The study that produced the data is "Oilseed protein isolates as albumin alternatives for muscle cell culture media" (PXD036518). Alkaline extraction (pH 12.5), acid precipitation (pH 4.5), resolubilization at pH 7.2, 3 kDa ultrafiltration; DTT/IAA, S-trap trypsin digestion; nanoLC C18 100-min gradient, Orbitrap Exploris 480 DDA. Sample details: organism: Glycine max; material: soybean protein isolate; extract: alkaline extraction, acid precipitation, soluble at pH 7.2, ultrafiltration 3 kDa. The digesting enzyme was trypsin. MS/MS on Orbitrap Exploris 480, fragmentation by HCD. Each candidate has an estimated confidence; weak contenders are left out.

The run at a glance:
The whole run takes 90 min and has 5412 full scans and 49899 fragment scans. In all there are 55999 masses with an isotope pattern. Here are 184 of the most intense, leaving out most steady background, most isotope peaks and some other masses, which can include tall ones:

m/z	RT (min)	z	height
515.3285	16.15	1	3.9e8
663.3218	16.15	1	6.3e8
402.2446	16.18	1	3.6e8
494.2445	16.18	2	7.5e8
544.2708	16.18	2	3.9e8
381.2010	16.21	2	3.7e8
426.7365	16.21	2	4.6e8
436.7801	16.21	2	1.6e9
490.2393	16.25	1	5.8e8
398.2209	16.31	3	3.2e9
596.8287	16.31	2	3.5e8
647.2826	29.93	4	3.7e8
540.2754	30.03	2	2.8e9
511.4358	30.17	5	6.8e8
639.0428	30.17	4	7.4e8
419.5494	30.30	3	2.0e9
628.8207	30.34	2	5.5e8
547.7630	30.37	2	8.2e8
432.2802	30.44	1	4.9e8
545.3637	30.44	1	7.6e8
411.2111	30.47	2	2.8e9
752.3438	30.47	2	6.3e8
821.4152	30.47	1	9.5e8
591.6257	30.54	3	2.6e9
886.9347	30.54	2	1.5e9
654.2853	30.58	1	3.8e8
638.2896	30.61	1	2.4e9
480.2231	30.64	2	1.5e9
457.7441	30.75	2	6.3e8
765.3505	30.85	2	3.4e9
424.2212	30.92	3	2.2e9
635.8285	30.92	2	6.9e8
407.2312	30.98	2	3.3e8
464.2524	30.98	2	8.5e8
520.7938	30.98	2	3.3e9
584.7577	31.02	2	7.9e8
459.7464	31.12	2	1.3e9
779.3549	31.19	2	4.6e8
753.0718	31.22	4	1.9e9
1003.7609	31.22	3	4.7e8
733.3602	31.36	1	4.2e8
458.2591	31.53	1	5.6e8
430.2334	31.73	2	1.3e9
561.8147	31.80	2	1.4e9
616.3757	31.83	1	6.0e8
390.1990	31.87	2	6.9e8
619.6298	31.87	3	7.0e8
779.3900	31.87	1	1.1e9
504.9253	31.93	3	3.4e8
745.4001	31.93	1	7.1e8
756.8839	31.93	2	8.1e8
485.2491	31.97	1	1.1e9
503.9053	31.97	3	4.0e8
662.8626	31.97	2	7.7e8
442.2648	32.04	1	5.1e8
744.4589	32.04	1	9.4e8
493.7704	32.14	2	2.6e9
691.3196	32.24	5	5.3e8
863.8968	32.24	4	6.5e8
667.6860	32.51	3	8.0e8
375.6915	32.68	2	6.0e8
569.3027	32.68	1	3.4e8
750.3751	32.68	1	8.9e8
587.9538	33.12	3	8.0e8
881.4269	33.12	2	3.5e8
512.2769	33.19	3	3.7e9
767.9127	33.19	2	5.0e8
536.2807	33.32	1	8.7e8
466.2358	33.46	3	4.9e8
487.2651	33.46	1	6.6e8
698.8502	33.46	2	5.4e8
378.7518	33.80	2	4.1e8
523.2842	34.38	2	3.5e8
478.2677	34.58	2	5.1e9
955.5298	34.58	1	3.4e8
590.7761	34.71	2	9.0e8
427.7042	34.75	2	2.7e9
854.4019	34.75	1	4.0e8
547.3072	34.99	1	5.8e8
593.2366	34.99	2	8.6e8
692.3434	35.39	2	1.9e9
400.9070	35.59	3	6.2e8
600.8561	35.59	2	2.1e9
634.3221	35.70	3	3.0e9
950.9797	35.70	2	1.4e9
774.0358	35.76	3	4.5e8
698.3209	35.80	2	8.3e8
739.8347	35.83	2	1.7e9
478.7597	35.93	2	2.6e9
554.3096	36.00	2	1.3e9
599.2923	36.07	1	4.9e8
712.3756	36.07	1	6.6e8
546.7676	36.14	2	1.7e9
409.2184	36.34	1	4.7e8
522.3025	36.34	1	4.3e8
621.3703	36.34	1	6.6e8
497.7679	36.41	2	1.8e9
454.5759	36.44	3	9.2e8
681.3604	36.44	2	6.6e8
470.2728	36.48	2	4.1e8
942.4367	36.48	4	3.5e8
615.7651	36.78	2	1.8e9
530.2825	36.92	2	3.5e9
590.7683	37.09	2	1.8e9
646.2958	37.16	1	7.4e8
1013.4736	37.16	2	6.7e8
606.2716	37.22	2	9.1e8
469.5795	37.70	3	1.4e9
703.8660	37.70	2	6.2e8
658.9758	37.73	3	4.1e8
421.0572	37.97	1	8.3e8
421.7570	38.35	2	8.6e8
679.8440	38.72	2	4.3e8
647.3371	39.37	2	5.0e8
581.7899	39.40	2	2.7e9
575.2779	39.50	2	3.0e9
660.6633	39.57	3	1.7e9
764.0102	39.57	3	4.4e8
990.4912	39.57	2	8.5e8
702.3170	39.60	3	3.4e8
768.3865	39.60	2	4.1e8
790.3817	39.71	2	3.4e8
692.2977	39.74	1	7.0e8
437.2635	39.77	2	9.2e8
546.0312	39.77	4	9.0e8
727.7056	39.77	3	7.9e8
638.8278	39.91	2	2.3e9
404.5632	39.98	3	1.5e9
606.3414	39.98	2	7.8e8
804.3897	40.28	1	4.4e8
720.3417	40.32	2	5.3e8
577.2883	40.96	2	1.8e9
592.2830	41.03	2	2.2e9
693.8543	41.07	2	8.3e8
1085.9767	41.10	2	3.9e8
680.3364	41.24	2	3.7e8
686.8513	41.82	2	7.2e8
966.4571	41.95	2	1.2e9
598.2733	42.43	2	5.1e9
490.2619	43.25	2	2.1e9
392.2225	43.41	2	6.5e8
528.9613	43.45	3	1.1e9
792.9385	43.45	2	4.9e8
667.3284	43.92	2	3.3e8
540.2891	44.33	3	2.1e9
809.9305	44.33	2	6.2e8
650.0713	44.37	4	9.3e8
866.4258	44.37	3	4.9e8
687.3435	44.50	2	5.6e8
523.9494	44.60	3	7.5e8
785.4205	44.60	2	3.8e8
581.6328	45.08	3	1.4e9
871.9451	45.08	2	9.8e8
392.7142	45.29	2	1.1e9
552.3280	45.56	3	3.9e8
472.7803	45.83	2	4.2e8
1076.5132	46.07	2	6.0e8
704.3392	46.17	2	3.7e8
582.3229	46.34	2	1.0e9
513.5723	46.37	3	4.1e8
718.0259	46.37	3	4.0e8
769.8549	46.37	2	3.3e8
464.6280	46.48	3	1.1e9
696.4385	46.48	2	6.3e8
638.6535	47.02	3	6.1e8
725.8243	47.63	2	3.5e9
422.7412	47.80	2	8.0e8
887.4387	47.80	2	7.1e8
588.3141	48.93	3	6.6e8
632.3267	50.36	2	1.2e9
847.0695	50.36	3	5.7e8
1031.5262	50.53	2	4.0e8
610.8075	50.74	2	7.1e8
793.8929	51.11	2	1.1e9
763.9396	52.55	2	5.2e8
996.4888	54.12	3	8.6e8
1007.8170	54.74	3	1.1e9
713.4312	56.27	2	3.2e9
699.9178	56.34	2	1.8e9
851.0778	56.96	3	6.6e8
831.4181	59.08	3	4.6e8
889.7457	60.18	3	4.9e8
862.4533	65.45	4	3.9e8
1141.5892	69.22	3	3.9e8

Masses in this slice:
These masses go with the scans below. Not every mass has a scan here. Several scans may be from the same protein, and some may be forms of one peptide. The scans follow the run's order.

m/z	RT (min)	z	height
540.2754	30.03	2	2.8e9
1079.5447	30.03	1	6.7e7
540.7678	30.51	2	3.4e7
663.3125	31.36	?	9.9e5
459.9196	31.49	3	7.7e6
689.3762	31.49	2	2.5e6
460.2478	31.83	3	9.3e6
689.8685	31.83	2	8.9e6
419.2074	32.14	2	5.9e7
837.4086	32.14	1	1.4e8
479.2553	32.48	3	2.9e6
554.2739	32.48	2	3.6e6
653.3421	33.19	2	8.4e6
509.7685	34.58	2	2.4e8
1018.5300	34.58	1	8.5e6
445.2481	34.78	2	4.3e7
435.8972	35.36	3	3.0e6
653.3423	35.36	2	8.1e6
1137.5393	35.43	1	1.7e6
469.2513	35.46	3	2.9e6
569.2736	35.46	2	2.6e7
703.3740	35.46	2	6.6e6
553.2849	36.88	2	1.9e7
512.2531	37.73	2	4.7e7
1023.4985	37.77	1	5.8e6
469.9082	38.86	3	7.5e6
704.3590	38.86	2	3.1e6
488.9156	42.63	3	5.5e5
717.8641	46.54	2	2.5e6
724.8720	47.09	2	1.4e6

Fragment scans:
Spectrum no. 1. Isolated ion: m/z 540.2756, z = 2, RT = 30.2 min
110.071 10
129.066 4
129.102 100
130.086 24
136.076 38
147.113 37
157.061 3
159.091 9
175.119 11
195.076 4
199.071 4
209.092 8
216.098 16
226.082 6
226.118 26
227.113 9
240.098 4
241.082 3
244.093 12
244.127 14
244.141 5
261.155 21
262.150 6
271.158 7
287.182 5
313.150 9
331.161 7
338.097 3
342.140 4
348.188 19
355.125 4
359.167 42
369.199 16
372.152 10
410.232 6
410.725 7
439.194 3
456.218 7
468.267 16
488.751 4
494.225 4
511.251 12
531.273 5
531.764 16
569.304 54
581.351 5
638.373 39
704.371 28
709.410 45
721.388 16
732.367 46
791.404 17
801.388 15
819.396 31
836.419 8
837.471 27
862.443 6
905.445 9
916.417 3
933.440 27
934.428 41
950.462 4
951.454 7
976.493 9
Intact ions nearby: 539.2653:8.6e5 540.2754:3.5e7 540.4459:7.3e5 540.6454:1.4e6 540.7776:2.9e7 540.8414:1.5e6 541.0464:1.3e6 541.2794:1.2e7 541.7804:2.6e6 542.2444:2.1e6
Suggested sequence: SRDPIYSNK - 99%
Source protein: Beta-conglycinin alpha subunit 1 (CG-3, P0DO16) (or a close relative)
Peak annotations: {"129.102": "y1-H2O", "130.086": "y1-NH3", "136.076": "immonium Y", "147.113": "y1", "227.113": "b2-NH3", "244.127": "y2-NH3", "244.141": "b2", "261.155": "y2", "331.161": "y3-NH3", "342.140": "b3-NH3", "348.188": "y3", "359.167": "b3", "439.194": "b4-NH3", "456.218": "b4", "494.225": "y4-NH3", "511.251": "y4", "531.273": "precursor-H2O^2+", "531.764": "precursor-NH3^2+", "569.304": "b5", "704.371": "a6", "721.388": "y6", "732.367": "b6", "791.404": "a7", "801.388": "b7-H2O", "819.396": "b7", "836.419": "y7", "905.445": "a8", "916.417": "b8-NH3", "933.440": "b8"}

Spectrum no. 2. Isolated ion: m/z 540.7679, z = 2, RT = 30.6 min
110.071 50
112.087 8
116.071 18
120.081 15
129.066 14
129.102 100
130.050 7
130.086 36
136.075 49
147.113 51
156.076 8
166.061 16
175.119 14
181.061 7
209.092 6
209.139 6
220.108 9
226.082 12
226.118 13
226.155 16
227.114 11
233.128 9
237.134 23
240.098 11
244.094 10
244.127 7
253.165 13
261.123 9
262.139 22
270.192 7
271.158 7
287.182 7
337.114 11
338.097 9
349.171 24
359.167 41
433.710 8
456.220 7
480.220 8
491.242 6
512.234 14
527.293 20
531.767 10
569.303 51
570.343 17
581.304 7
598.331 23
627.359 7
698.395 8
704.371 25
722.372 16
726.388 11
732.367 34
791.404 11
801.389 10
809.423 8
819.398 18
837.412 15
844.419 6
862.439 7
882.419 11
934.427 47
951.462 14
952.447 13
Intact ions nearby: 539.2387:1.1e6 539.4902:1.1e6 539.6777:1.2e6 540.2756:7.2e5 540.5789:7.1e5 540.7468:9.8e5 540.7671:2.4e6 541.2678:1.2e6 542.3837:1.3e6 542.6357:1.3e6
Compared with scan 1, this peptide measures about 0.98 Da heavier. The peaks in common include that scan's b3, b4, b5, b6, b7 and y1. Shifted by that mass: that scan's b8 to 934.427, y2 to 262.139, y3 to 349.171, y4 to 512.234, y6 to 722.372.
Suggested sequence: SRDPIYSN(+0.98)K - 99%
Source protein: Beta-conglycinin alpha subunit 1 (CG-3, P0DO16) (or a close relative)
Peak annotations: {"112.087": "immonium R-NH3", "129.102": "y1-H2O", "130.086": "y1-NH3", "136.075": "immonium Y", "147.113": "y1", "227.114": "b2-NH3", "244.127": "y2-H2O", "262.139": "y2", "349.171": "y3", "359.167": "b3", "456.220": "b4", "512.234": "y4", "531.767": "precursor-H2O^2+", "569.303": "b5", "704.371": "a6", "722.372": "y6", "732.367": "b6", "791.404": "a7", "801.389": "b7-H2O", "819.398": "b7", "934.427": "b8"}

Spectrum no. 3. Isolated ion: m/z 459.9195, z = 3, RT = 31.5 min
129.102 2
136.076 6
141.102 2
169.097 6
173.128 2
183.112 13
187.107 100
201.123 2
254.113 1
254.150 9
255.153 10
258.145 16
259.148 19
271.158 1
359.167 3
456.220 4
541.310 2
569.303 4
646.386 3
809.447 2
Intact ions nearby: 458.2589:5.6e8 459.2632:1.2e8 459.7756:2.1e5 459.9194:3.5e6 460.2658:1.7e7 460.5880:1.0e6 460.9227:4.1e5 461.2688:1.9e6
Relative to scan 1, the neutral mass is about 298.20 Da heavier. Recurring here: scan 1's b3, b4 and b5. Shifted by that mass: that scan's y3 to 646.386 (y6 here), y4 to 809.447 (y7 here).
Suggested sequence: SRDPIYSNKLGK - 90%
Source protein: Beta-conglycinin alpha subunit 1 (CG-3, P0DO16) (or a close relative)
Peak annotations: {"129.102": "y1-H2O", "136.076": "immonium Y", "187.107": "y2-NH3", "359.167": "b3", "456.220": "b4", "541.310": "a5", "569.303": "b5", "646.386": "y6", "809.447": "y7"}

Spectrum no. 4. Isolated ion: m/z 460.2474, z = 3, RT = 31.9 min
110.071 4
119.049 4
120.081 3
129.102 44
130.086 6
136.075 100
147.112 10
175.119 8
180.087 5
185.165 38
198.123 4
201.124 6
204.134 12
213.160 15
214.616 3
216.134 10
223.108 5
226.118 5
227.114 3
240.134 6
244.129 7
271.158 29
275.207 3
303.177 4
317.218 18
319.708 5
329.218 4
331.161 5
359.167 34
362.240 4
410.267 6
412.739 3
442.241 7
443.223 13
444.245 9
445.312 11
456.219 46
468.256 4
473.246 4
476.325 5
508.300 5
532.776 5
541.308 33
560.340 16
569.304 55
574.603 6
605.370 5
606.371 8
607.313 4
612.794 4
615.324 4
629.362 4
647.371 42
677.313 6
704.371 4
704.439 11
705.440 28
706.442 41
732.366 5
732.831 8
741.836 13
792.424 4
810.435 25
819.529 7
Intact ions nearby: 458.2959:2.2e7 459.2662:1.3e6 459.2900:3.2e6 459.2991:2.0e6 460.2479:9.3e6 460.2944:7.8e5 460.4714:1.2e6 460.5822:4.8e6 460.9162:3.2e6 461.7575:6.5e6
Compared with scan 3, the neutral mass is about 0.98 Da heavier. Shared peaks include scan 3's b3, b4 and b5. Moved by the same mass: that scan's y6 to 647.371, y7 to 810.435.
Suggested sequence: SRDPIYSN(+0.98)KLGK - 99%
Source protein: Beta-conglycinin alpha subunit 1 (CG-3, P0DO16) (or a close relative)
Peak annotations: {"129.102": "y1-H2O", "130.086": "y1-NH3", "136.075": "immonium Y", "147.112": "y1", "180.087": "b3^2+", "204.134": "y2", "216.134": "internal-N(+0.98)K-CO", "227.114": "b2-NH3", "244.129": "internal-N(+0.98)K", "317.218": "y3", "331.161": "internal-SN(+0.98)K", "359.167": "b3", "444.245": "internal-SN(+0.98)KL", "445.312": "y4", "456.219": "b4", "541.308": "a5", "560.340": "y5", "569.304": "b5", "629.362": "y6-H2O", "647.371": "y6", "704.371": "a6", "732.366": "b6", "792.424": "y7-H2O", "810.435": "y7"}

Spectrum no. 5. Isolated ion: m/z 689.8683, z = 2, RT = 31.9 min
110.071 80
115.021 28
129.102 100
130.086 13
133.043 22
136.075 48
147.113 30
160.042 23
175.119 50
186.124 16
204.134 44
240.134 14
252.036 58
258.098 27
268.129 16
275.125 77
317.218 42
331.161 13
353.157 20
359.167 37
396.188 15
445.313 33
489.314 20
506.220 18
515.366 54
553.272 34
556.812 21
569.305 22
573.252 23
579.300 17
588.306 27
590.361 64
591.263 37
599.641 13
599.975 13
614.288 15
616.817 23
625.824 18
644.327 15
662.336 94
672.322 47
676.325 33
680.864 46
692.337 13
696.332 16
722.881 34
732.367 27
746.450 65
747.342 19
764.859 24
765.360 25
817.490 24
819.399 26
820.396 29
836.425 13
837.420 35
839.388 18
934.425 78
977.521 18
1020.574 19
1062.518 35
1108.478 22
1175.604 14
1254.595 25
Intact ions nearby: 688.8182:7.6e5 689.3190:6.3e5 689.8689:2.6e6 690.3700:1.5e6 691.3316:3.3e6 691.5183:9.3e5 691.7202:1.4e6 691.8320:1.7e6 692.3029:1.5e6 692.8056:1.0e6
The same neutral mass as scan 4, in a different charge state and at about the same time. Recurring here: that scan's b3, b5, b6, y1, y2, y3 and y4.
Suggested sequence: SRDPIYSN(+0.98)KLGK - 99%
Source protein: Beta-conglycinin alpha subunit 1 (CG-3, P0DO16) (or a close relative)
Peak annotations: {"129.102": "y1-H2O", "130.086": "y1-NH3", "136.075": "immonium Y", "147.113": "y1", "186.124": "y2-H2O", "204.134": "y2", "317.218": "y3", "331.161": "internal-SN(+0.98)K", "359.167": "b3", "445.313": "y4", "569.305": "b5", "579.300": "b10-H2O^2+", "588.306": "b10^2+", "616.817": "b11^2+", "680.864": "precursor-H2O^2+", "732.367": "b6", "819.399": "b7", "934.425": "b8", "1020.574": "y9", "1062.518": "b9", "1175.604": "b10"}

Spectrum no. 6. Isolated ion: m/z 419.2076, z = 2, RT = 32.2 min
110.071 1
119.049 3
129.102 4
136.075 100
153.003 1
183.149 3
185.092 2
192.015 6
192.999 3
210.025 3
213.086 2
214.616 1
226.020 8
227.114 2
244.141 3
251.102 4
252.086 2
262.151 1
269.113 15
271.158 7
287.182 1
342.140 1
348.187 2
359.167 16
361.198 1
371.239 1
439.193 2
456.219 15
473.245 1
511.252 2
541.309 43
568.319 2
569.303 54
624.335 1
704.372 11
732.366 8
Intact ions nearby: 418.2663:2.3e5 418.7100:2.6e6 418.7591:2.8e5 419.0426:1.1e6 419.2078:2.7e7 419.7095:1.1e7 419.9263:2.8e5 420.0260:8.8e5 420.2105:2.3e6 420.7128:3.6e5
Against scan 1, this peptide measures about 242.14 Da lighter. Recurring here: that scan's b2, b3, b4, b5 and b6. Moved by the same mass: scan 1's y4 to 269.113 (y2 here).
Suggested sequence: SRDPIYS - 98%
Source protein: Beta-conglycinin alpha subunit 1 (CG-3, P0DO16) (or a close relative)
Peak annotations: {"136.075": "immonium Y", "185.092": "internal-DP-CO", "213.086": "internal-DP", "227.114": "b2-NH3", "244.141": "b2", "251.102": "y2-H2O", "269.113": "y2", "342.140": "b3-NH3", "359.167": "b3", "439.193": "b4-NH3", "456.219": "b4", "541.309": "a5", "569.303": "b5", "704.372": "a6", "732.366": "b6"}

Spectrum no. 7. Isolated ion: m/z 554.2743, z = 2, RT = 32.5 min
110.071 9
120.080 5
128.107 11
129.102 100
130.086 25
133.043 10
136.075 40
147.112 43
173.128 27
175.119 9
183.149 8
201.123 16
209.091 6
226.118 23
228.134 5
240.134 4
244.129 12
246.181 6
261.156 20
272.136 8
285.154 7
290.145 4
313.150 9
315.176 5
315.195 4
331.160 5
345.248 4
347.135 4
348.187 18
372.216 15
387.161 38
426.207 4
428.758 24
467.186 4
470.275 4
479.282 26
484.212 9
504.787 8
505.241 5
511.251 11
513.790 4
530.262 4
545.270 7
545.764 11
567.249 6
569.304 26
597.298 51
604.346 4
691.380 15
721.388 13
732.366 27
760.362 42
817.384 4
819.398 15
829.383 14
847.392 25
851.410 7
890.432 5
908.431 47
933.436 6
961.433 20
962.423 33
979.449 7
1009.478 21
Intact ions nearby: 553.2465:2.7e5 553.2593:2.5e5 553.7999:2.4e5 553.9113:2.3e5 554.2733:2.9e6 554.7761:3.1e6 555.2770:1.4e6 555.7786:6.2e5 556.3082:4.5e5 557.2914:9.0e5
Against scan 1, the neutral mass is about 28.00 Da heavier. The peaks in common include that scan's y1, y2, y3, y4 and y6. Shifted by that mass: scan 1's b2 to 272.136, b3 to 387.161, b4 to 484.212, b5 to 597.298, b6 to 760.362.
Suggested sequence: (+27.99)-SRDPIYSNK - 70%; else S(+27.99)RDPIYSNK - 15%
Positional isomers that this scan does not fully resolve.
Source protein: Beta-conglycinin alpha subunit 1 (CG-3, P0DO16) (or a close relative)
Peak annotations, taking the likeliest candidate: {"129.102": "y1-H2O", "130.086": "y1-NH3", "136.075": "immonium Y", "147.112": "y1", "244.129": "y2-NH3", "261.156": "y2", "272.136": "b2", "290.145": "b5-H2O^2+", "331.160": "y3-NH3", "348.187": "y3", "387.161": "b3", "467.186": "b4-NH3", "484.212": "b4", "511.251": "y4", "545.270": "precursor-H2O^2+", "545.764": "precursor-NH3^2+", "569.304": "a5", "597.298": "b5", "721.388": "y6", "732.366": "a6", "760.362": "b6", "819.398": "a7", "829.383": "b7-H2O", "847.392": "b7", "933.436": "a8", "961.433": "b8"}

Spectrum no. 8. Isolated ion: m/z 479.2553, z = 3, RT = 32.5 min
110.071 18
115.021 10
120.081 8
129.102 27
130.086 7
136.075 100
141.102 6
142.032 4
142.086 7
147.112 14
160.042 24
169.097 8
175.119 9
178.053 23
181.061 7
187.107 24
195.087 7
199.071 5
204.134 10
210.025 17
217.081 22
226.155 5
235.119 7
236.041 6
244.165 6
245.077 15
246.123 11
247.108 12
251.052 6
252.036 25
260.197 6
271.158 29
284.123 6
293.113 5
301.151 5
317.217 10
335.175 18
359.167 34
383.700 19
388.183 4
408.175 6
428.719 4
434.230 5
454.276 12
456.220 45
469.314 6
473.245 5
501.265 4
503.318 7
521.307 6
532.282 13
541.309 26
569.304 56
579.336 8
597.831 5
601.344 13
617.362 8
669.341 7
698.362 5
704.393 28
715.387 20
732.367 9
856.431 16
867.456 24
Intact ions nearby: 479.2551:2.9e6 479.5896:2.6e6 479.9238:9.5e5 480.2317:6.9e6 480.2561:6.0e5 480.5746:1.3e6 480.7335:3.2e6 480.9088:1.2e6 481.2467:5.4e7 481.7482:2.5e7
Compared with scan 3, the neutral mass is about 58.01 Da heavier. Shared peaks include that scan's b3, b4 and b5. Shifted by that mass: scan 3's y6 to 704.393, y7 to 867.456.
Suggested sequence: SRDPIYSNK(+58.01)LGK - 75%; else anything else - 25%
Source protein: Beta-conglycinin alpha subunit 1 (CG-3, P0DO16) (or a close relative), if the peptide is right
Peak annotations: {"129.102": "y1-H2O", "130.086": "y1-NH3", "136.075": "immonium Y", "147.112": "y1", "187.107": "y2-NH3", "204.134": "y2", "301.151": "internal-NK(+58.01)", "317.217": "y3", "359.167": "b3", "388.183": "internal-SNK(+58.01)", "434.230": "y7^2+", "456.220": "b4", "501.265": "internal-SNK(+58.01)L", "503.318": "y4", "541.309": "a5", "569.304": "b5", "617.362": "y5", "704.393": "y6", "732.367": "b6", "867.456": "y7"}

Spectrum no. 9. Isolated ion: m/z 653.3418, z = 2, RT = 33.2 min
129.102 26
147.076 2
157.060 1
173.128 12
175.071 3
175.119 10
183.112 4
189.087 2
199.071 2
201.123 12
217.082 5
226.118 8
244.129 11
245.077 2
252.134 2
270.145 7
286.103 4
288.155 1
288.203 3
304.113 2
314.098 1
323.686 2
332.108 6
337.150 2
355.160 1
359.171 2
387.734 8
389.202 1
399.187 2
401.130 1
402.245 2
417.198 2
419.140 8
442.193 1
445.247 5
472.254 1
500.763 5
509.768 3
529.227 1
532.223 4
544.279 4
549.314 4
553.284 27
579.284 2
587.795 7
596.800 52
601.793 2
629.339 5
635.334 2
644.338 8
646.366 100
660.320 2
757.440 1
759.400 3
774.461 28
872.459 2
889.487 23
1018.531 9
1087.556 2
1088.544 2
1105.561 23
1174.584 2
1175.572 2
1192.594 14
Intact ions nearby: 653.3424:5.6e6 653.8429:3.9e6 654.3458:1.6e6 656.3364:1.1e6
Suggested sequence: ISSEDKPFNLR - 99%
Source protein: Beta-conglycinin alpha subunit 1 (CG-3, P0DO16) (or a close relative)
Peak annotations: {"147.076": "internal-SS-CO", "157.060": "internal-SS-H2O", "173.128": "a2", "175.071": "internal-SS", "175.119": "y1", "183.112": "b2-H2O", "189.087": "internal-SE-CO", "199.071": "internal-SE-H2O", "201.123": "b2", "217.082": "internal-SE", "244.129": "internal-DK", "245.077": "internal-ED", "270.145": "b3-H2O", "286.103": "internal-SSE-H2O", "288.155": "b3", "288.203": "y2", "304.113": "internal-SSE", "314.098": "internal-SED-H2O", "323.686": "y5^2+", "332.108": "internal-SED", "359.171": "internal-PFN", "387.734": "y6^2+", "389.202": "a4", "399.187": "b4-H2O", "402.245": "y3", "417.198": "b4", "419.140": "internal-SSED", "445.247": "y7^2+", "472.254": "internal-PFNL", "500.763": "y8-H2O^2+", "509.768": "y8^2+", "532.223": "b5", "544.279": "y9-H2O^2+", "549.314": "y4", "553.284": "y9^2+", "587.795": "y10-H2O^2+", "596.800": "y10^2+", "629.339": "y5-NH3", "644.338": "precursor-H2O^2+", "646.366": "y5", "660.320": "b6", "757.440": "y6-NH3", "774.461": "y6", "872.459": "y7-NH3", "889.487": "y7", "1018.531": "y8", "1087.556": "y9-H2O", "1088.544": "y9-NH3", "1105.561": "y9", "1174.584": "y10-H2O", "1175.572": "y10-NH3", "1192.594": "y10"}

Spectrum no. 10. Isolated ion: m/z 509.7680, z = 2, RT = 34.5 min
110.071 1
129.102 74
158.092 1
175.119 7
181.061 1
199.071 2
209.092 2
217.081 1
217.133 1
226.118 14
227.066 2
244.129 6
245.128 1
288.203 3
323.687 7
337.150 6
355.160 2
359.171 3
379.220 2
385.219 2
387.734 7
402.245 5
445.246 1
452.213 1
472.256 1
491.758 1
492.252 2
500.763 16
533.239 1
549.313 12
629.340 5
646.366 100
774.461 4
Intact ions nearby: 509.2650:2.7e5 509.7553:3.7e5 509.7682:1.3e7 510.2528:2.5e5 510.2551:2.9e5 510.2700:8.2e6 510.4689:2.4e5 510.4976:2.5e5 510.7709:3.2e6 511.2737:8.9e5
Relative to scan 9, this peptide measures about 287.15 Da lighter. The peaks in common include scan 9's y2, y3, y4, y5, y5^2+, y6, y6^2+ and y7^2+.
Suggested sequence: EDKPFNLR - 99%
Source protein: Beta-conglycinin alpha subunit 1 (CG-3, P0DO16) (or a close relative)
Peak annotations: {"158.092": "y1-NH3", "175.119": "y1", "217.081": "a2", "217.133": "internal-PF-CO", "227.066": "b2-H2O", "244.129": "internal-DK", "245.128": "internal-PF", "288.203": "y2", "323.687": "y5^2+", "355.160": "b3-H2O", "359.171": "internal-PFN", "379.220": "y6-NH3^2+", "385.219": "y3-NH3", "387.734": "y6^2+", "402.245": "y3", "445.246": "y7^2+", "452.213": "b4-H2O", "472.256": "internal-PFNL", "500.763": "precursor-H2O^2+", "549.313": "y4", "629.340": "y5-NH3", "646.366": "y5", "774.461": "y6"}

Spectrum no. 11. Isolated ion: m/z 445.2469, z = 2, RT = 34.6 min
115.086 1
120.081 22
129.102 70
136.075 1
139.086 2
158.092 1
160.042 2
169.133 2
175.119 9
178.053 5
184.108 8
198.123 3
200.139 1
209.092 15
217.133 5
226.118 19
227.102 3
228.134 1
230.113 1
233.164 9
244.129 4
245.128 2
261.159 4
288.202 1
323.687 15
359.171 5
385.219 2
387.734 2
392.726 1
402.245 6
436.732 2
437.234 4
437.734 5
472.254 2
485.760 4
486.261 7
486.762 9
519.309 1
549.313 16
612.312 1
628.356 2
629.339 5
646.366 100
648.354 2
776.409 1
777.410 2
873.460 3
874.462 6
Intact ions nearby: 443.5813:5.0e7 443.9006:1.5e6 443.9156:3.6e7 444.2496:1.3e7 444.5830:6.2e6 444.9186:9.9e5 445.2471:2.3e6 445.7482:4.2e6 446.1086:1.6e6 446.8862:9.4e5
Relative to scan 10, this peptide measures about 129.04 Da lighter. Recurring here: scan 10's y1, y2, y3, y4, y5, y5^2+ and y6^2+.
Suggested sequence: DKPFNLR - 99%
Source protein: Beta-conglycinin alpha subunit 1 (CG-3, P0DO16) (or a close relative)
Peak annotations: {"120.081": "immonium F", "158.092": "y1-NH3", "175.119": "y1", "200.139": "internal-NL-CO", "217.133": "internal-PF-CO", "226.118": "b2-H2O", "227.102": "b2-NH3", "228.134": "internal-NL", "244.129": "b2", "245.128": "internal-PF", "288.202": "y2", "323.687": "y5^2+", "359.171": "internal-PFN", "385.219": "y3-NH3", "387.734": "y6^2+", "402.245": "y3", "436.732": "precursor-NH3^2+", "472.254": "internal-PFNL", "549.313": "y4", "629.339": "y5-NH3", "646.366": "y5"}

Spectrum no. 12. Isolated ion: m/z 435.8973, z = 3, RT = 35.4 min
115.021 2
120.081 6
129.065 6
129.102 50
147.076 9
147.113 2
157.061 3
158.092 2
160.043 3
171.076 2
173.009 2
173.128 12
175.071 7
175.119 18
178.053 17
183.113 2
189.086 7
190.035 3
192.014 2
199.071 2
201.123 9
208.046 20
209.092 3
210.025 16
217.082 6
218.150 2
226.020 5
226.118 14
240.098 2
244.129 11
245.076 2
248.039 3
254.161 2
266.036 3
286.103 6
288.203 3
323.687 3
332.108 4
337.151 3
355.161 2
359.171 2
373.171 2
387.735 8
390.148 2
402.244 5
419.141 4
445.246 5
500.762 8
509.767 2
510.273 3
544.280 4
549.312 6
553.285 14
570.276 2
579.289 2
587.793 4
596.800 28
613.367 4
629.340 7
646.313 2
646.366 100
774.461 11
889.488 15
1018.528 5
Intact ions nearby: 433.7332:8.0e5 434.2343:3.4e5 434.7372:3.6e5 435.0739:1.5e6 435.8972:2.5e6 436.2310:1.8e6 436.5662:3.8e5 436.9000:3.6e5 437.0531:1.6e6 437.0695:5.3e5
Same neutral mass as scan 9, in a different charge state, but 2 min later. The peaks in common include scan 9's y6, y6^2+, y7, y7^2+, y8, y8^2+, y9^2+ and y10^2+.
Suggested sequence: ISSEDKPFNLR - 99%
Source protein: Beta-conglycinin alpha subunit 1 (CG-3, P0DO16) (or a close relative)
Peak annotations: {"120.081": "immonium F", "147.076": "internal-SS-CO", "157.061": "internal-SS-H2O", "158.092": "y1-NH3", "173.128": "a2", "175.071": "internal-SS", "175.119": "y1", "183.113": "b2-H2O", "189.086": "internal-SE-CO", "199.071": "internal-SE-H2O", "201.123": "b2", "217.082": "internal-SE", "244.129": "internal-DK", "245.076": "internal-ED", "288.203": "y2", "323.687": "y5^2+", "332.108": "internal-SED", "355.161": "internal-EDK-H2O", "359.171": "internal-PFN", "373.171": "internal-EDK", "387.735": "y6^2+", "402.244": "y3", "419.141": "internal-SSED", "445.246": "y7^2+", "500.762": "y8-H2O^2+", "509.767": "y8^2+", "510.273": "y8^2+ M+1", "544.280": "y9-H2O^2+", "549.312": "y4", "553.285": "y9^2+", "587.793": "y10-H2O^2+", "596.800": "y10^2+", "629.340": "y5-NH3", "646.366": "y5", "774.461": "y6", "889.488": "y7", "1018.528": "y8"}

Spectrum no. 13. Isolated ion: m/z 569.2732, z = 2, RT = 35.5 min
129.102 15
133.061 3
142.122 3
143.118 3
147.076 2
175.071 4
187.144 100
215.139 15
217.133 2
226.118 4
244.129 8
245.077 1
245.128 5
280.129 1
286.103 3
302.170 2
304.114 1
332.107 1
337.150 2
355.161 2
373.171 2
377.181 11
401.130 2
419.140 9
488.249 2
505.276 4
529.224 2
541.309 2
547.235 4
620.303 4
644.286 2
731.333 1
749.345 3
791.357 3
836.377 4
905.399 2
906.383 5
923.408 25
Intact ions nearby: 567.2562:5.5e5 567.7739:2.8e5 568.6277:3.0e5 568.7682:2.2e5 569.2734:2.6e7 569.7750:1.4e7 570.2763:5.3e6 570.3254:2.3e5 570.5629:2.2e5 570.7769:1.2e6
Suggested sequence: TISSEDKPFN - 99%
Source protein: Beta-conglycinin alpha subunit 1 (CG-3, P0DO16) (or a close relative)
Peak annotations: {"133.061": "y1", "147.076": "internal-SS-CO", "175.071": "internal-SS", "187.144": "a2", "215.139": "b2", "217.133": "internal-PF-CO", "244.129": "internal-DK", "245.077": "internal-ED", "245.128": "internal-PF", "280.129": "y2", "286.103": "internal-SSE-H2O", "302.170": "b3", "304.114": "internal-SSE", "332.107": "internal-SED", "355.161": "internal-EDK-H2O", "373.171": "internal-EDK", "377.181": "y3", "419.140": "internal-SSED", "488.249": "y4-NH3", "505.276": "y4", "620.303": "y5", "731.333": "y6-H2O", "749.345": "y6", "836.377": "y7", "905.399": "y8-H2O", "906.383": "y8-NH3", "923.408": "y8"}

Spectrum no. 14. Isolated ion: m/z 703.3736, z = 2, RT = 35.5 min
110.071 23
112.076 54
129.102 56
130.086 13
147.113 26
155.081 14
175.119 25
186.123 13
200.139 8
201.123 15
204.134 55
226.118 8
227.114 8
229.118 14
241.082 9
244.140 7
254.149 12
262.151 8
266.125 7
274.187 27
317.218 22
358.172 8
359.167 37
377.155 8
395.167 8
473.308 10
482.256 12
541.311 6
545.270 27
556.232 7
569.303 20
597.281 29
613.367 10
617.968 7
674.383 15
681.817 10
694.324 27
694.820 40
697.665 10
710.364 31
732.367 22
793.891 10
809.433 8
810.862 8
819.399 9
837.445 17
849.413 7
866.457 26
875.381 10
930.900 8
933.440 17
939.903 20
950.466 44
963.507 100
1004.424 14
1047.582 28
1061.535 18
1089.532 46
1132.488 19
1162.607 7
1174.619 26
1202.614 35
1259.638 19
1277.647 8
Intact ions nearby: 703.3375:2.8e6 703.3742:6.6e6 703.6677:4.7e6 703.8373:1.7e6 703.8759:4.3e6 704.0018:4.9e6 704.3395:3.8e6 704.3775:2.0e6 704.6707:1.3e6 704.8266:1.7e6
Relative to scan 3, this peptide measures about 28.00 Da heavier. Shared peaks include that scan's b3 and b5. Shifted by that mass: scan 3's y6 to 674.383, y7 to 837.445.
Suggested sequence: SRDPIYSNK(+27.99)LGK - 90%
Source protein: Beta-conglycinin alpha subunit 1 (CG-3, P0DO16) (or a close relative)
Peak annotations: {"129.102": "y1-H2O", "130.086": "y1-NH3", "147.113": "y1", "186.123": "y2-H2O", "204.134": "y2", "227.114": "b2-NH3", "244.140": "b2", "317.218": "y3", "358.172": "b6-NH3^2+", "359.167": "b3", "473.308": "y4", "541.311": "a5", "545.270": "b9^2+", "569.303": "b5", "674.383": "y6", "732.367": "b6", "819.399": "b7", "837.445": "y7", "933.440": "b8", "1047.582": "y9", "1061.535": "a9", "1089.532": "b9", "1162.607": "y10", "1174.619": "a10", "1202.614": "b10", "1259.638": "b11"}

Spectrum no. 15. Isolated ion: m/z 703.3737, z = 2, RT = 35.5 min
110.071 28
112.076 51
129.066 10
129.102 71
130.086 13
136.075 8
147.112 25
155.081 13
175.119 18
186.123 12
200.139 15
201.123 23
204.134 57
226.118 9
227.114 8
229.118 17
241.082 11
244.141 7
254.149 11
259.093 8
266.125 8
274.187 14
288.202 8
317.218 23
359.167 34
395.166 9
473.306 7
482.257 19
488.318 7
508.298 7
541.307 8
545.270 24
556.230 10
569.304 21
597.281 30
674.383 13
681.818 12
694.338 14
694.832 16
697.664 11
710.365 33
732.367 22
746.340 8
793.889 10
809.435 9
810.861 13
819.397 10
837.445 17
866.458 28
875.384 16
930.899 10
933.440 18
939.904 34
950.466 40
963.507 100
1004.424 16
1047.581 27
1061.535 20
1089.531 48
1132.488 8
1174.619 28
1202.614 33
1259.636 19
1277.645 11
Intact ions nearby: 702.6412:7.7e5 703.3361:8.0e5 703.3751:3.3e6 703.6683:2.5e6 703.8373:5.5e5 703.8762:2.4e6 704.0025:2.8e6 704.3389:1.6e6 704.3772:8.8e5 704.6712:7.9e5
Same precursor as scan 14 and at about the same time. The peaks in common include that scan's b11, y1, y2, y3, y4, y6, y7 and y9.
Suggested sequence: SRDPIYSNK(+27.99)LGK - 90%
Source protein: Beta-conglycinin alpha subunit 1 (CG-3, P0DO16) (or a close relative)
Peak annotations: {"129.102": "y1-H2O", "130.086": "y1-NH3", "136.075": "immonium Y", "147.112": "y1", "186.123": "y2-H2O", "204.134": "y2", "227.114": "b2-NH3", "244.141": "b2", "317.218": "y3", "359.167": "b3", "473.306": "y4", "541.307": "a5", "545.270": "b9^2+", "569.304": "b5", "674.383": "y6", "732.367": "b6", "819.397": "b7", "837.445": "y7", "933.440": "b8", "1047.581": "y9", "1061.535": "a9", "1089.531": "b9", "1174.619": "a10", "1202.614": "b10", "1259.636": "b11"}

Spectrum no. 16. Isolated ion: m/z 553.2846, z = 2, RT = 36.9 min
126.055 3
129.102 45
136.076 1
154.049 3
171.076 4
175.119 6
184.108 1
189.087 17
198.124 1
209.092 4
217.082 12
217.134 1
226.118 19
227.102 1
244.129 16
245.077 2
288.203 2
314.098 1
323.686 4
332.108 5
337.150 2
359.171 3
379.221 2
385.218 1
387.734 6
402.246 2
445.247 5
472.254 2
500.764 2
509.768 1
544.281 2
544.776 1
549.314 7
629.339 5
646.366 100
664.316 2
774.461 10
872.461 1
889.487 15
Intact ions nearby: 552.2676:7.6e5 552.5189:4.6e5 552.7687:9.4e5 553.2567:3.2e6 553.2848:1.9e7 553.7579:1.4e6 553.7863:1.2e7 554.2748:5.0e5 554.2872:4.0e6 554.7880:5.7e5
Compared with scan 10, the neutral mass is about 87.03 Da heavier. Shared peaks include that scan's y2, y3, y4, y5, y5^2+, y6, y6^2+ and y7^2+.
Suggested sequence: SEDKPFNLR - 99%
Source protein: Beta-conglycinin alpha subunit 1 (CG-3, P0DO16) (or a close relative)
Peak annotations: {"175.119": "y1", "189.087": "a2", "217.082": "b2", "244.129": "internal-DK", "245.077": "internal-ED", "288.203": "y2", "314.098": "b3-H2O", "323.686": "y5^2+", "332.108": "b3", "359.171": "internal-PFN", "379.221": "y6-NH3^2+", "385.218": "y3-NH3", "387.734": "y6^2+", "402.246": "y3", "445.247": "y7^2+", "472.254": "internal-PFNL", "500.764": "y8-H2O^2+", "509.768": "y8^2+", "544.281": "precursor-H2O^2+", "544.776": "precursor-NH3^2+", "549.314": "y4", "629.339": "y5-NH3", "646.366": "y5", "774.461": "y6", "872.461": "y7-NH3", "889.487": "y7"}

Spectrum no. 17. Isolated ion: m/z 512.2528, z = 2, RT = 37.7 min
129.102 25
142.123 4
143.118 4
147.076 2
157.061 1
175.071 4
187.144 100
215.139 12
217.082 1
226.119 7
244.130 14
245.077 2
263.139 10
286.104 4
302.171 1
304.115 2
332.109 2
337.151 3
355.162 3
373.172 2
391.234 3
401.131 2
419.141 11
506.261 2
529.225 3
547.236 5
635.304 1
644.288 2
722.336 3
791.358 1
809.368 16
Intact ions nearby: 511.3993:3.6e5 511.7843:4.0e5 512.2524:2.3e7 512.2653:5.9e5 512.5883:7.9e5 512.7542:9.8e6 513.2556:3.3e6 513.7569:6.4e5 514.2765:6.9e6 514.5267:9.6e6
Relative to scan 13, the neutral mass is about 114.04 Da lighter. Shared peaks include scan 13's b2 and b3. Moved by the same mass: that scan's y3 to 263.139 (y2 here), y4 to 391.234 (y3 here), y5 to 506.261 (y4 here), y6 to 635.304 (y5 here), y7 to 722.336 (y6 here).
Suggested sequence: TISSEDKPF - 99%
Source protein: Beta-conglycinin alpha subunit 1 (CG-3, P0DO16) (or a close relative)
Peak annotations: {"147.076": "internal-SS-CO", "157.061": "internal-SS-H2O", "175.071": "internal-SS", "187.144": "a2", "215.139": "b2", "217.082": "internal-SE", "244.130": "internal-DK", "245.077": "internal-ED", "263.139": "y2", "286.104": "internal-SSE-H2O", "302.171": "b3", "304.115": "internal-SSE", "332.109": "internal-SED", "355.162": "internal-EDK-H2O", "373.172": "internal-EDK", "391.234": "y3", "419.141": "internal-SSED", "506.261": "y4", "635.304": "y5", "722.336": "y6", "791.358": "y7-H2O", "809.368": "y7"}

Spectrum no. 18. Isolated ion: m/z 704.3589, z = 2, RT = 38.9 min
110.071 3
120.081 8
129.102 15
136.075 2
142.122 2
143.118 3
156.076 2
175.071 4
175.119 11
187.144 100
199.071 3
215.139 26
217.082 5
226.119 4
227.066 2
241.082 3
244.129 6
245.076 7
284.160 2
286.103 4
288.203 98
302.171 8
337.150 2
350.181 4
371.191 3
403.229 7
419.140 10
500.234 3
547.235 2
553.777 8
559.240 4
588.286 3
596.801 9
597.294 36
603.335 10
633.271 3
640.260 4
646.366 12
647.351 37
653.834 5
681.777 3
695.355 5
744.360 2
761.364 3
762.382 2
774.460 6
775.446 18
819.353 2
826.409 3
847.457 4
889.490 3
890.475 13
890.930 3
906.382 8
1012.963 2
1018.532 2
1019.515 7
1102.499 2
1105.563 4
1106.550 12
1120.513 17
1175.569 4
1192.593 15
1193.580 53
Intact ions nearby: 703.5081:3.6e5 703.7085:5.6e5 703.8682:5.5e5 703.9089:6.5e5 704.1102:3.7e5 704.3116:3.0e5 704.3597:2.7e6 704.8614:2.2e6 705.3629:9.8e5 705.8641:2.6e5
Compared with scan 13, this peptide measures about 270.17 Da heavier. The peaks in common include that scan's b2 and b3. Moved by the same mass: that scan's y1 to 403.229 (y3 here), y3 to 647.351 (y5 here), y4 to 775.446 (y6 here), y5 to 890.475 (y7 here), y6 to 1019.515 (y8 here).
Suggested sequence: TISSEDKPFN(+0.98)LR - 99%
Source protein: Beta-conglycinin alpha subunit 1 (CG-3, P0DO16) (or a close relative)
Peak annotations: {"120.081": "immonium F", "175.071": "internal-SS", "175.119": "y1", "187.144": "a2", "199.071": "internal-SE-H2O", "215.139": "b2", "217.082": "internal-SE", "227.066": "internal-ED-H2O", "244.129": "internal-DK", "245.076": "internal-ED", "284.160": "b3-H2O", "288.203": "y2", "302.171": "b3", "371.191": "b4-H2O", "403.229": "y3", "419.140": "internal-SSED", "500.234": "b5-H2O", "553.777": "y9^2+", "588.286": "y10-H2O^2+", "597.294": "y10^2+", "633.271": "b6", "647.351": "y5", "653.834": "y11^2+", "695.355": "precursor-H2O^2+", "761.364": "b7", "775.446": "y6", "890.475": "y7", "1019.515": "y8", "1102.499": "b10-H2O", "1106.550": "y9", "1120.513": "b10", "1175.569": "y10-H2O", "1193.580": "y10"}

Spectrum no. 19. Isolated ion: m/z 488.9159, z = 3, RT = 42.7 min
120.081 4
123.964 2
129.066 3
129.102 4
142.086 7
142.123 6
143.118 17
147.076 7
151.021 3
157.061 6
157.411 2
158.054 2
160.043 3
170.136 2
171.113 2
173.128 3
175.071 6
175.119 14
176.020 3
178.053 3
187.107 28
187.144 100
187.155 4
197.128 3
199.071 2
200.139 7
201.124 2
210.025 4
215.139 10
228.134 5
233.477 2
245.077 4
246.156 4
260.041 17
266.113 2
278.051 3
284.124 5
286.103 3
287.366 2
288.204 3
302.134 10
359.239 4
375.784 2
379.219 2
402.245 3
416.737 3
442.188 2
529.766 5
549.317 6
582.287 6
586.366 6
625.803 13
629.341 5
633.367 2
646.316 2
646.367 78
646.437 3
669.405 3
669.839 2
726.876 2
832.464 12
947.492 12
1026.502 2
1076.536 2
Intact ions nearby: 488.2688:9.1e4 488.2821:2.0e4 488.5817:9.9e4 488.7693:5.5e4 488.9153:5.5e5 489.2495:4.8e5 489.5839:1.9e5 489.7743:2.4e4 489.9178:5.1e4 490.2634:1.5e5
Compared with scan 18, this peptide measures about 57.02 Da heavier. The peaks in common include scan 18's b2, y1 and y2. Shifted by that mass, divided by the ion's charge: scan 18's y6 to 832.464, y7 to 947.492, y8 to 1076.536, y9^2+ to 582.287, y10^2+ to 625.803.
Suggested sequence: TISSEDK(+58.01)PFNLR - 75%; else anything else - 25%
Source protein: Beta-conglycinin alpha subunit 1 (CG-3, P0DO16) (or a close relative), if the peptide is right
Peak annotations: {"120.081": "immonium F", "147.076": "internal-SS-CO", "157.061": "internal-SS-H2O", "173.128": "internal-IS-CO", "175.071": "internal-SS", "175.119": "y1", "187.144": "a2", "197.128": "b2-H2O", "200.139": "internal-NL-CO", "201.124": "internal-IS", "215.139": "b2", "228.134": "internal-NL", "245.077": "internal-ED", "288.204": "y2", "302.134": "internal-DK(+58.01)", "402.245": "y3", "416.737": "y6^2+", "529.766": "y8-H2O^2+", "549.317": "y4", "582.287": "y9^2+", "625.803": "y10^2+", "629.341": "y5-NH3", "646.367": "y5", "832.464": "y6", "947.492": "y7", "1076.536": "y8"}

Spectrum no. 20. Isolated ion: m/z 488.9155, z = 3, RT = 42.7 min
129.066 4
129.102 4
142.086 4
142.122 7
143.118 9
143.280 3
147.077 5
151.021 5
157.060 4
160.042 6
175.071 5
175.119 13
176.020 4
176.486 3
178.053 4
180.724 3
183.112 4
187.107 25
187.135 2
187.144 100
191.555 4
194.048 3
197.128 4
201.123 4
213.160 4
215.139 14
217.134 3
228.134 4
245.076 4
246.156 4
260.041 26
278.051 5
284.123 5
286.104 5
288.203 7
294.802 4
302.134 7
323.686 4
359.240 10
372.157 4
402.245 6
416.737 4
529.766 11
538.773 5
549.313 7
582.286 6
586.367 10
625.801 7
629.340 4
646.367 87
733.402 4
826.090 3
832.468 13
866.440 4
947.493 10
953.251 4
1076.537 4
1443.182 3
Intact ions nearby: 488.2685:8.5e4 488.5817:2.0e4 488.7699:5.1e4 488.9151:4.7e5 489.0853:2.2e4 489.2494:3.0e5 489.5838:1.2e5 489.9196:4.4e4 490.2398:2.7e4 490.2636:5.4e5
Against scan 18, the neutral mass is about 57.02 Da heavier. Recurring here: that scan's b2, y1 and y2. Shifted by that mass, divided by the ion's charge: scan 18's y6 to 832.468, y7 to 947.493, y8 to 1076.537, y9^2+ to 582.286, y10^2+ to 625.801.
Suggested sequence: TISSEDK(+58.01)PFNLR - 75%; else anything else - 25%
Source protein: Beta-conglycinin alpha subunit 1 (CG-3, P0DO16) (or a close relative), if the peptide is right
Peak annotations: {"147.077": "internal-SS-CO", "157.060": "internal-SS-H2O", "175.071": "internal-SS", "175.119": "y1", "183.112": "internal-IS-H2O", "187.144": "a2", "197.128": "b2-H2O", "201.123": "internal-IS", "215.139": "b2", "228.134": "internal-NL", "245.076": "internal-ED", "288.203": "y2", "302.134": "internal-DK(+58.01)", "323.686": "y5^2+", "402.245": "y3", "416.737": "y6^2+", "529.766": "y8-H2O^2+", "538.773": "y8^2+", "549.313": "y4", "582.286": "y9^2+", "625.801": "y10^2+", "629.340": "y5-NH3", "646.367": "y5", "832.468": "y6", "947.493": "y7", "1076.537": "y8"}

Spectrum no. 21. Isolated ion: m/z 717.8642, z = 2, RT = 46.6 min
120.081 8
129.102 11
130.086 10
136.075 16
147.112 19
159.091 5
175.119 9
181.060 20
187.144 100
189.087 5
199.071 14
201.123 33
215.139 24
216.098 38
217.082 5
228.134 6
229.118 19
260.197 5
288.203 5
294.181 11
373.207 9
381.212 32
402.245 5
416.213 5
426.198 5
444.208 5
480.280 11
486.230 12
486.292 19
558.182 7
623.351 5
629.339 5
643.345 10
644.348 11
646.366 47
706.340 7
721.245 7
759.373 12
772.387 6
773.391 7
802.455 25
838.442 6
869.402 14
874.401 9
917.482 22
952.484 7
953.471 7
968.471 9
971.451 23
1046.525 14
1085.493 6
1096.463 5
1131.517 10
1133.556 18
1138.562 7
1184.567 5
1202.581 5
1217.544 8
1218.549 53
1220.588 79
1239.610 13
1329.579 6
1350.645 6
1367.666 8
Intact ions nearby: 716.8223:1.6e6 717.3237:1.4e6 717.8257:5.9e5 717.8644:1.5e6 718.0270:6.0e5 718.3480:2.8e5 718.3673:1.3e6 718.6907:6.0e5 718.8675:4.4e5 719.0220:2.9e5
Compared with scan 18, the neutral mass is about 27.01 Da heavier. Shared peaks include scan 18's b2, y1 and y2. Moved by the same mass: scan 18's y6 to 802.455, y7 to 917.482, y8 to 1046.525, y9 to 1133.556, y10 to 1220.588.
Suggested sequence: TISSEDK(+27.99)PFNLR - 90%
Source protein: Beta-conglycinin alpha subunit 1 (CG-3, P0DO16) (or a close relative)
Peak annotations: {"120.081": "immonium F", "175.119": "y1", "187.144": "a2", "215.139": "b2", "288.203": "y2", "402.245": "y3", "629.339": "y5-NH3", "646.366": "y5", "802.455": "y6", "917.482": "y7", "1046.525": "y8", "1133.556": "y9", "1202.581": "y10-H2O", "1220.588": "y10"}

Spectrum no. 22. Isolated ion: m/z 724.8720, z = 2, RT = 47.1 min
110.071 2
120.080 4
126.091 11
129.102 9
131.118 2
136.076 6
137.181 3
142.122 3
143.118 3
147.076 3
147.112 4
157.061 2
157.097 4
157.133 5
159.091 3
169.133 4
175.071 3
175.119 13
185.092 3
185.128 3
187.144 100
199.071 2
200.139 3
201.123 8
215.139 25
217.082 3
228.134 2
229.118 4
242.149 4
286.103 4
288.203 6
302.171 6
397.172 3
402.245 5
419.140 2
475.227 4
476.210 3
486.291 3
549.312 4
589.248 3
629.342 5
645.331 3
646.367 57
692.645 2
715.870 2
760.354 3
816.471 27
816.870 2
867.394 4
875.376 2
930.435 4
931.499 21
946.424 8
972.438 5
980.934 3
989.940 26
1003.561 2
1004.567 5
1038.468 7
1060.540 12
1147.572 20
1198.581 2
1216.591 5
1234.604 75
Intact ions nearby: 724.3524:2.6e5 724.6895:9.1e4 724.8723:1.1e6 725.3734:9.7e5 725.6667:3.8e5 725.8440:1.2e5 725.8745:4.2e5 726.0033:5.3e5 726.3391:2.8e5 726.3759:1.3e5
Against scan 21, this peptide measures about 14.02 Da heavier. Shared peaks include scan 21's b2, y1, y2, y3 and y5. Shifted by that mass: scan 21's y6 to 816.471, y7 to 931.499, y8 to 1060.540, y9 to 1147.572, y10 to 1234.604.
Suggested sequence: TISSEDK(+42.01)PFNLR - 90%
Source protein: Beta-conglycinin alpha subunit 1 (CG-3, P0DO16) (or a close relative)
Peak annotations: {"120.080": "immonium F", "126.091": "immonium K(ac)-NH3", "143.118": "immonium K(ac)", "147.076": "internal-SS-CO", "157.061": "internal-SS-H2O", "175.071": "internal-SS", "175.119": "y1", "187.144": "a2", "199.071": "internal-SE-H2O", "200.139": "internal-NL-CO", "201.123": "internal-IS", "215.139": "b2", "217.082": "internal-SE", "228.134": "internal-NL", "288.203": "y2", "302.171": "b3", "402.245": "y3", "419.140": "internal-SSED", "549.312": "y4", "629.342": "y5-NH3", "646.367": "y5", "715.870": "precursor-H2O^2+", "816.471": "y6", "931.499": "y7", "1060.540": "y8", "1147.572": "y9", "1216.591": "y10-H2O", "1234.604": "y10"}

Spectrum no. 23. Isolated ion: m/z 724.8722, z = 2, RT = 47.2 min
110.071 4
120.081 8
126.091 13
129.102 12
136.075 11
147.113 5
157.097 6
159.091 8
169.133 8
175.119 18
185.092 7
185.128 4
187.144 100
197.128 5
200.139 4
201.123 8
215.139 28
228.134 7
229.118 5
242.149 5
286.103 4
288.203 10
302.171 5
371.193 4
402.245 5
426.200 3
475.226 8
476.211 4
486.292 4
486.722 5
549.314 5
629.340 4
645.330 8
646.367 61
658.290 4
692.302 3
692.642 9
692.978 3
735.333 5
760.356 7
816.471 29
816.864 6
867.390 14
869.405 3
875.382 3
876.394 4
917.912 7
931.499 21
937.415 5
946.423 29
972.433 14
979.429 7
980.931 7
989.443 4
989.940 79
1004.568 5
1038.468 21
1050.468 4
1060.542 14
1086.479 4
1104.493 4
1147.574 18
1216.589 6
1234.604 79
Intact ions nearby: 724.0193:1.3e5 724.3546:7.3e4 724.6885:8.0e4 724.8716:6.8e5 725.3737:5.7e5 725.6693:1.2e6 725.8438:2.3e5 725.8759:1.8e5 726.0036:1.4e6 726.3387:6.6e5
The same precursor as scan 22 and at about the same time. Shared peaks include scan 22's y3, y4, y5, y6, y7, y8, y9 and y10.
Suggested sequence: TISSEDK(+42.01)PFNLR - 90%
Source protein: Beta-conglycinin alpha subunit 1 (CG-3, P0DO16) (or a close relative)
Peak annotations: {"120.081": "immonium F", "126.091": "immonium K(ac)-NH3", "175.119": "y1", "187.144": "a2", "197.128": "b2-H2O", "200.139": "internal-NL-CO", "201.123": "internal-IS", "215.139": "b2", "228.134": "internal-NL", "288.203": "y2", "302.171": "b3", "371.193": "b4-H2O", "402.245": "y3", "549.314": "y4", "629.340": "y5-NH3", "646.367": "y5", "816.471": "y6", "931.499": "y7", "1060.542": "y8", "1147.574": "y9", "1216.589": "y10-H2O", "1234.604": "y10"}

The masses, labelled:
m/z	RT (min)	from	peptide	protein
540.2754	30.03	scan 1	SRDPIYSNK	CG-3 (or a close relative)
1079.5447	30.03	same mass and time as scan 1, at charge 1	SRDPIYSNK	CG-3 (or a close relative)
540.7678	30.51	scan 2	SRDPIYSN(+0.98)K	CG-3 (or a close relative)
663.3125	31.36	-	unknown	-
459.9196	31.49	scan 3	SRDPIYSNKLGK	CG-3 (or a close relative)
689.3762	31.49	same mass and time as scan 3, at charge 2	SRDPIYSNKLGK	CG-3 (or a close relative)
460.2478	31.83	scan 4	SRDPIYSN(+0.98)KLGK	CG-3 (or a close relative)
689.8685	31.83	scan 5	SRDPIYSN(+0.98)KLGK	CG-3 (or a close relative)
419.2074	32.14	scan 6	SRDPIYS	CG-3 (or a close relative)
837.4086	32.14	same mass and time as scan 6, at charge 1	SRDPIYS	CG-3 (or a close relative)
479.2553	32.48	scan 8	SRDPIYSNK(+58.01)LGK (uncertain)	CG-3 (or a close relative), if the peptide is right
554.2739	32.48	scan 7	(+27.99)-SRDPIYSNK (site uncertain)	CG-3 (or a close relative)
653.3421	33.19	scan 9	ISSEDKPFNLR	CG-3 (or a close relative)
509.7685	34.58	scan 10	EDKPFNLR	CG-3 (or a close relative)
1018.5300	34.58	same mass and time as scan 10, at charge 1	EDKPFNLR	CG-3 (or a close relative)
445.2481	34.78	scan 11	DKPFNLR	CG-3 (or a close relative)
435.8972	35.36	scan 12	ISSEDKPFNLR	CG-3 (or a close relative)
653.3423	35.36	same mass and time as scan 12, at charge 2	ISSEDKPFNLR	CG-3 (or a close relative)
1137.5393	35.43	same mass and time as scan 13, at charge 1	TISSEDKPFN	CG-3 (or a close relative)
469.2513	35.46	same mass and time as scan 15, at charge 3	SRDPIYSNK(+27.99)LGK	CG-3 (or a close relative)
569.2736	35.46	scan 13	TISSEDKPFN	CG-3 (or a close relative)
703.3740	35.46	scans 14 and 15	SRDPIYSNK(+27.99)LGK	CG-3 (or a close relative)
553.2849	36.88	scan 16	SEDKPFNLR	CG-3 (or a close relative)
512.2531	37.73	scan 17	TISSEDKPF	CG-3 (or a close relative)
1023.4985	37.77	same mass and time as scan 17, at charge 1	TISSEDKPF	CG-3 (or a close relative)
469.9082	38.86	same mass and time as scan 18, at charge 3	TISSEDKPFN(+0.98)LR	CG-3 (or a close relative)
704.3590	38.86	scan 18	TISSEDKPFN(+0.98)LR	CG-3 (or a close relative)
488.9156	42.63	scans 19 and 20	TISSEDK(+58.01)PFNLR (uncertain)	CG-3 (or a close relative), if the peptide is right
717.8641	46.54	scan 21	TISSEDK(+27.99)PFNLR	CG-3 (or a close relative)
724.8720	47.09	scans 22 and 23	TISSEDK(+42.01)PFNLR	CG-3 (or a close relative)

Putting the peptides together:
- Scans 1, 2, 3, 4, 5, 6, 7, 9, 10, 11, 12, 13, 14, 15, 16, 17, 18, 21, 22 and 23: 10 peptides of Beta-conglycinin alpha subunit 1 (CG-3, P0DO16). These scans cover residues 398-421 of its 605 residues. Each could also come from a close relative. Scans 8, 19 and 20 may belong here too.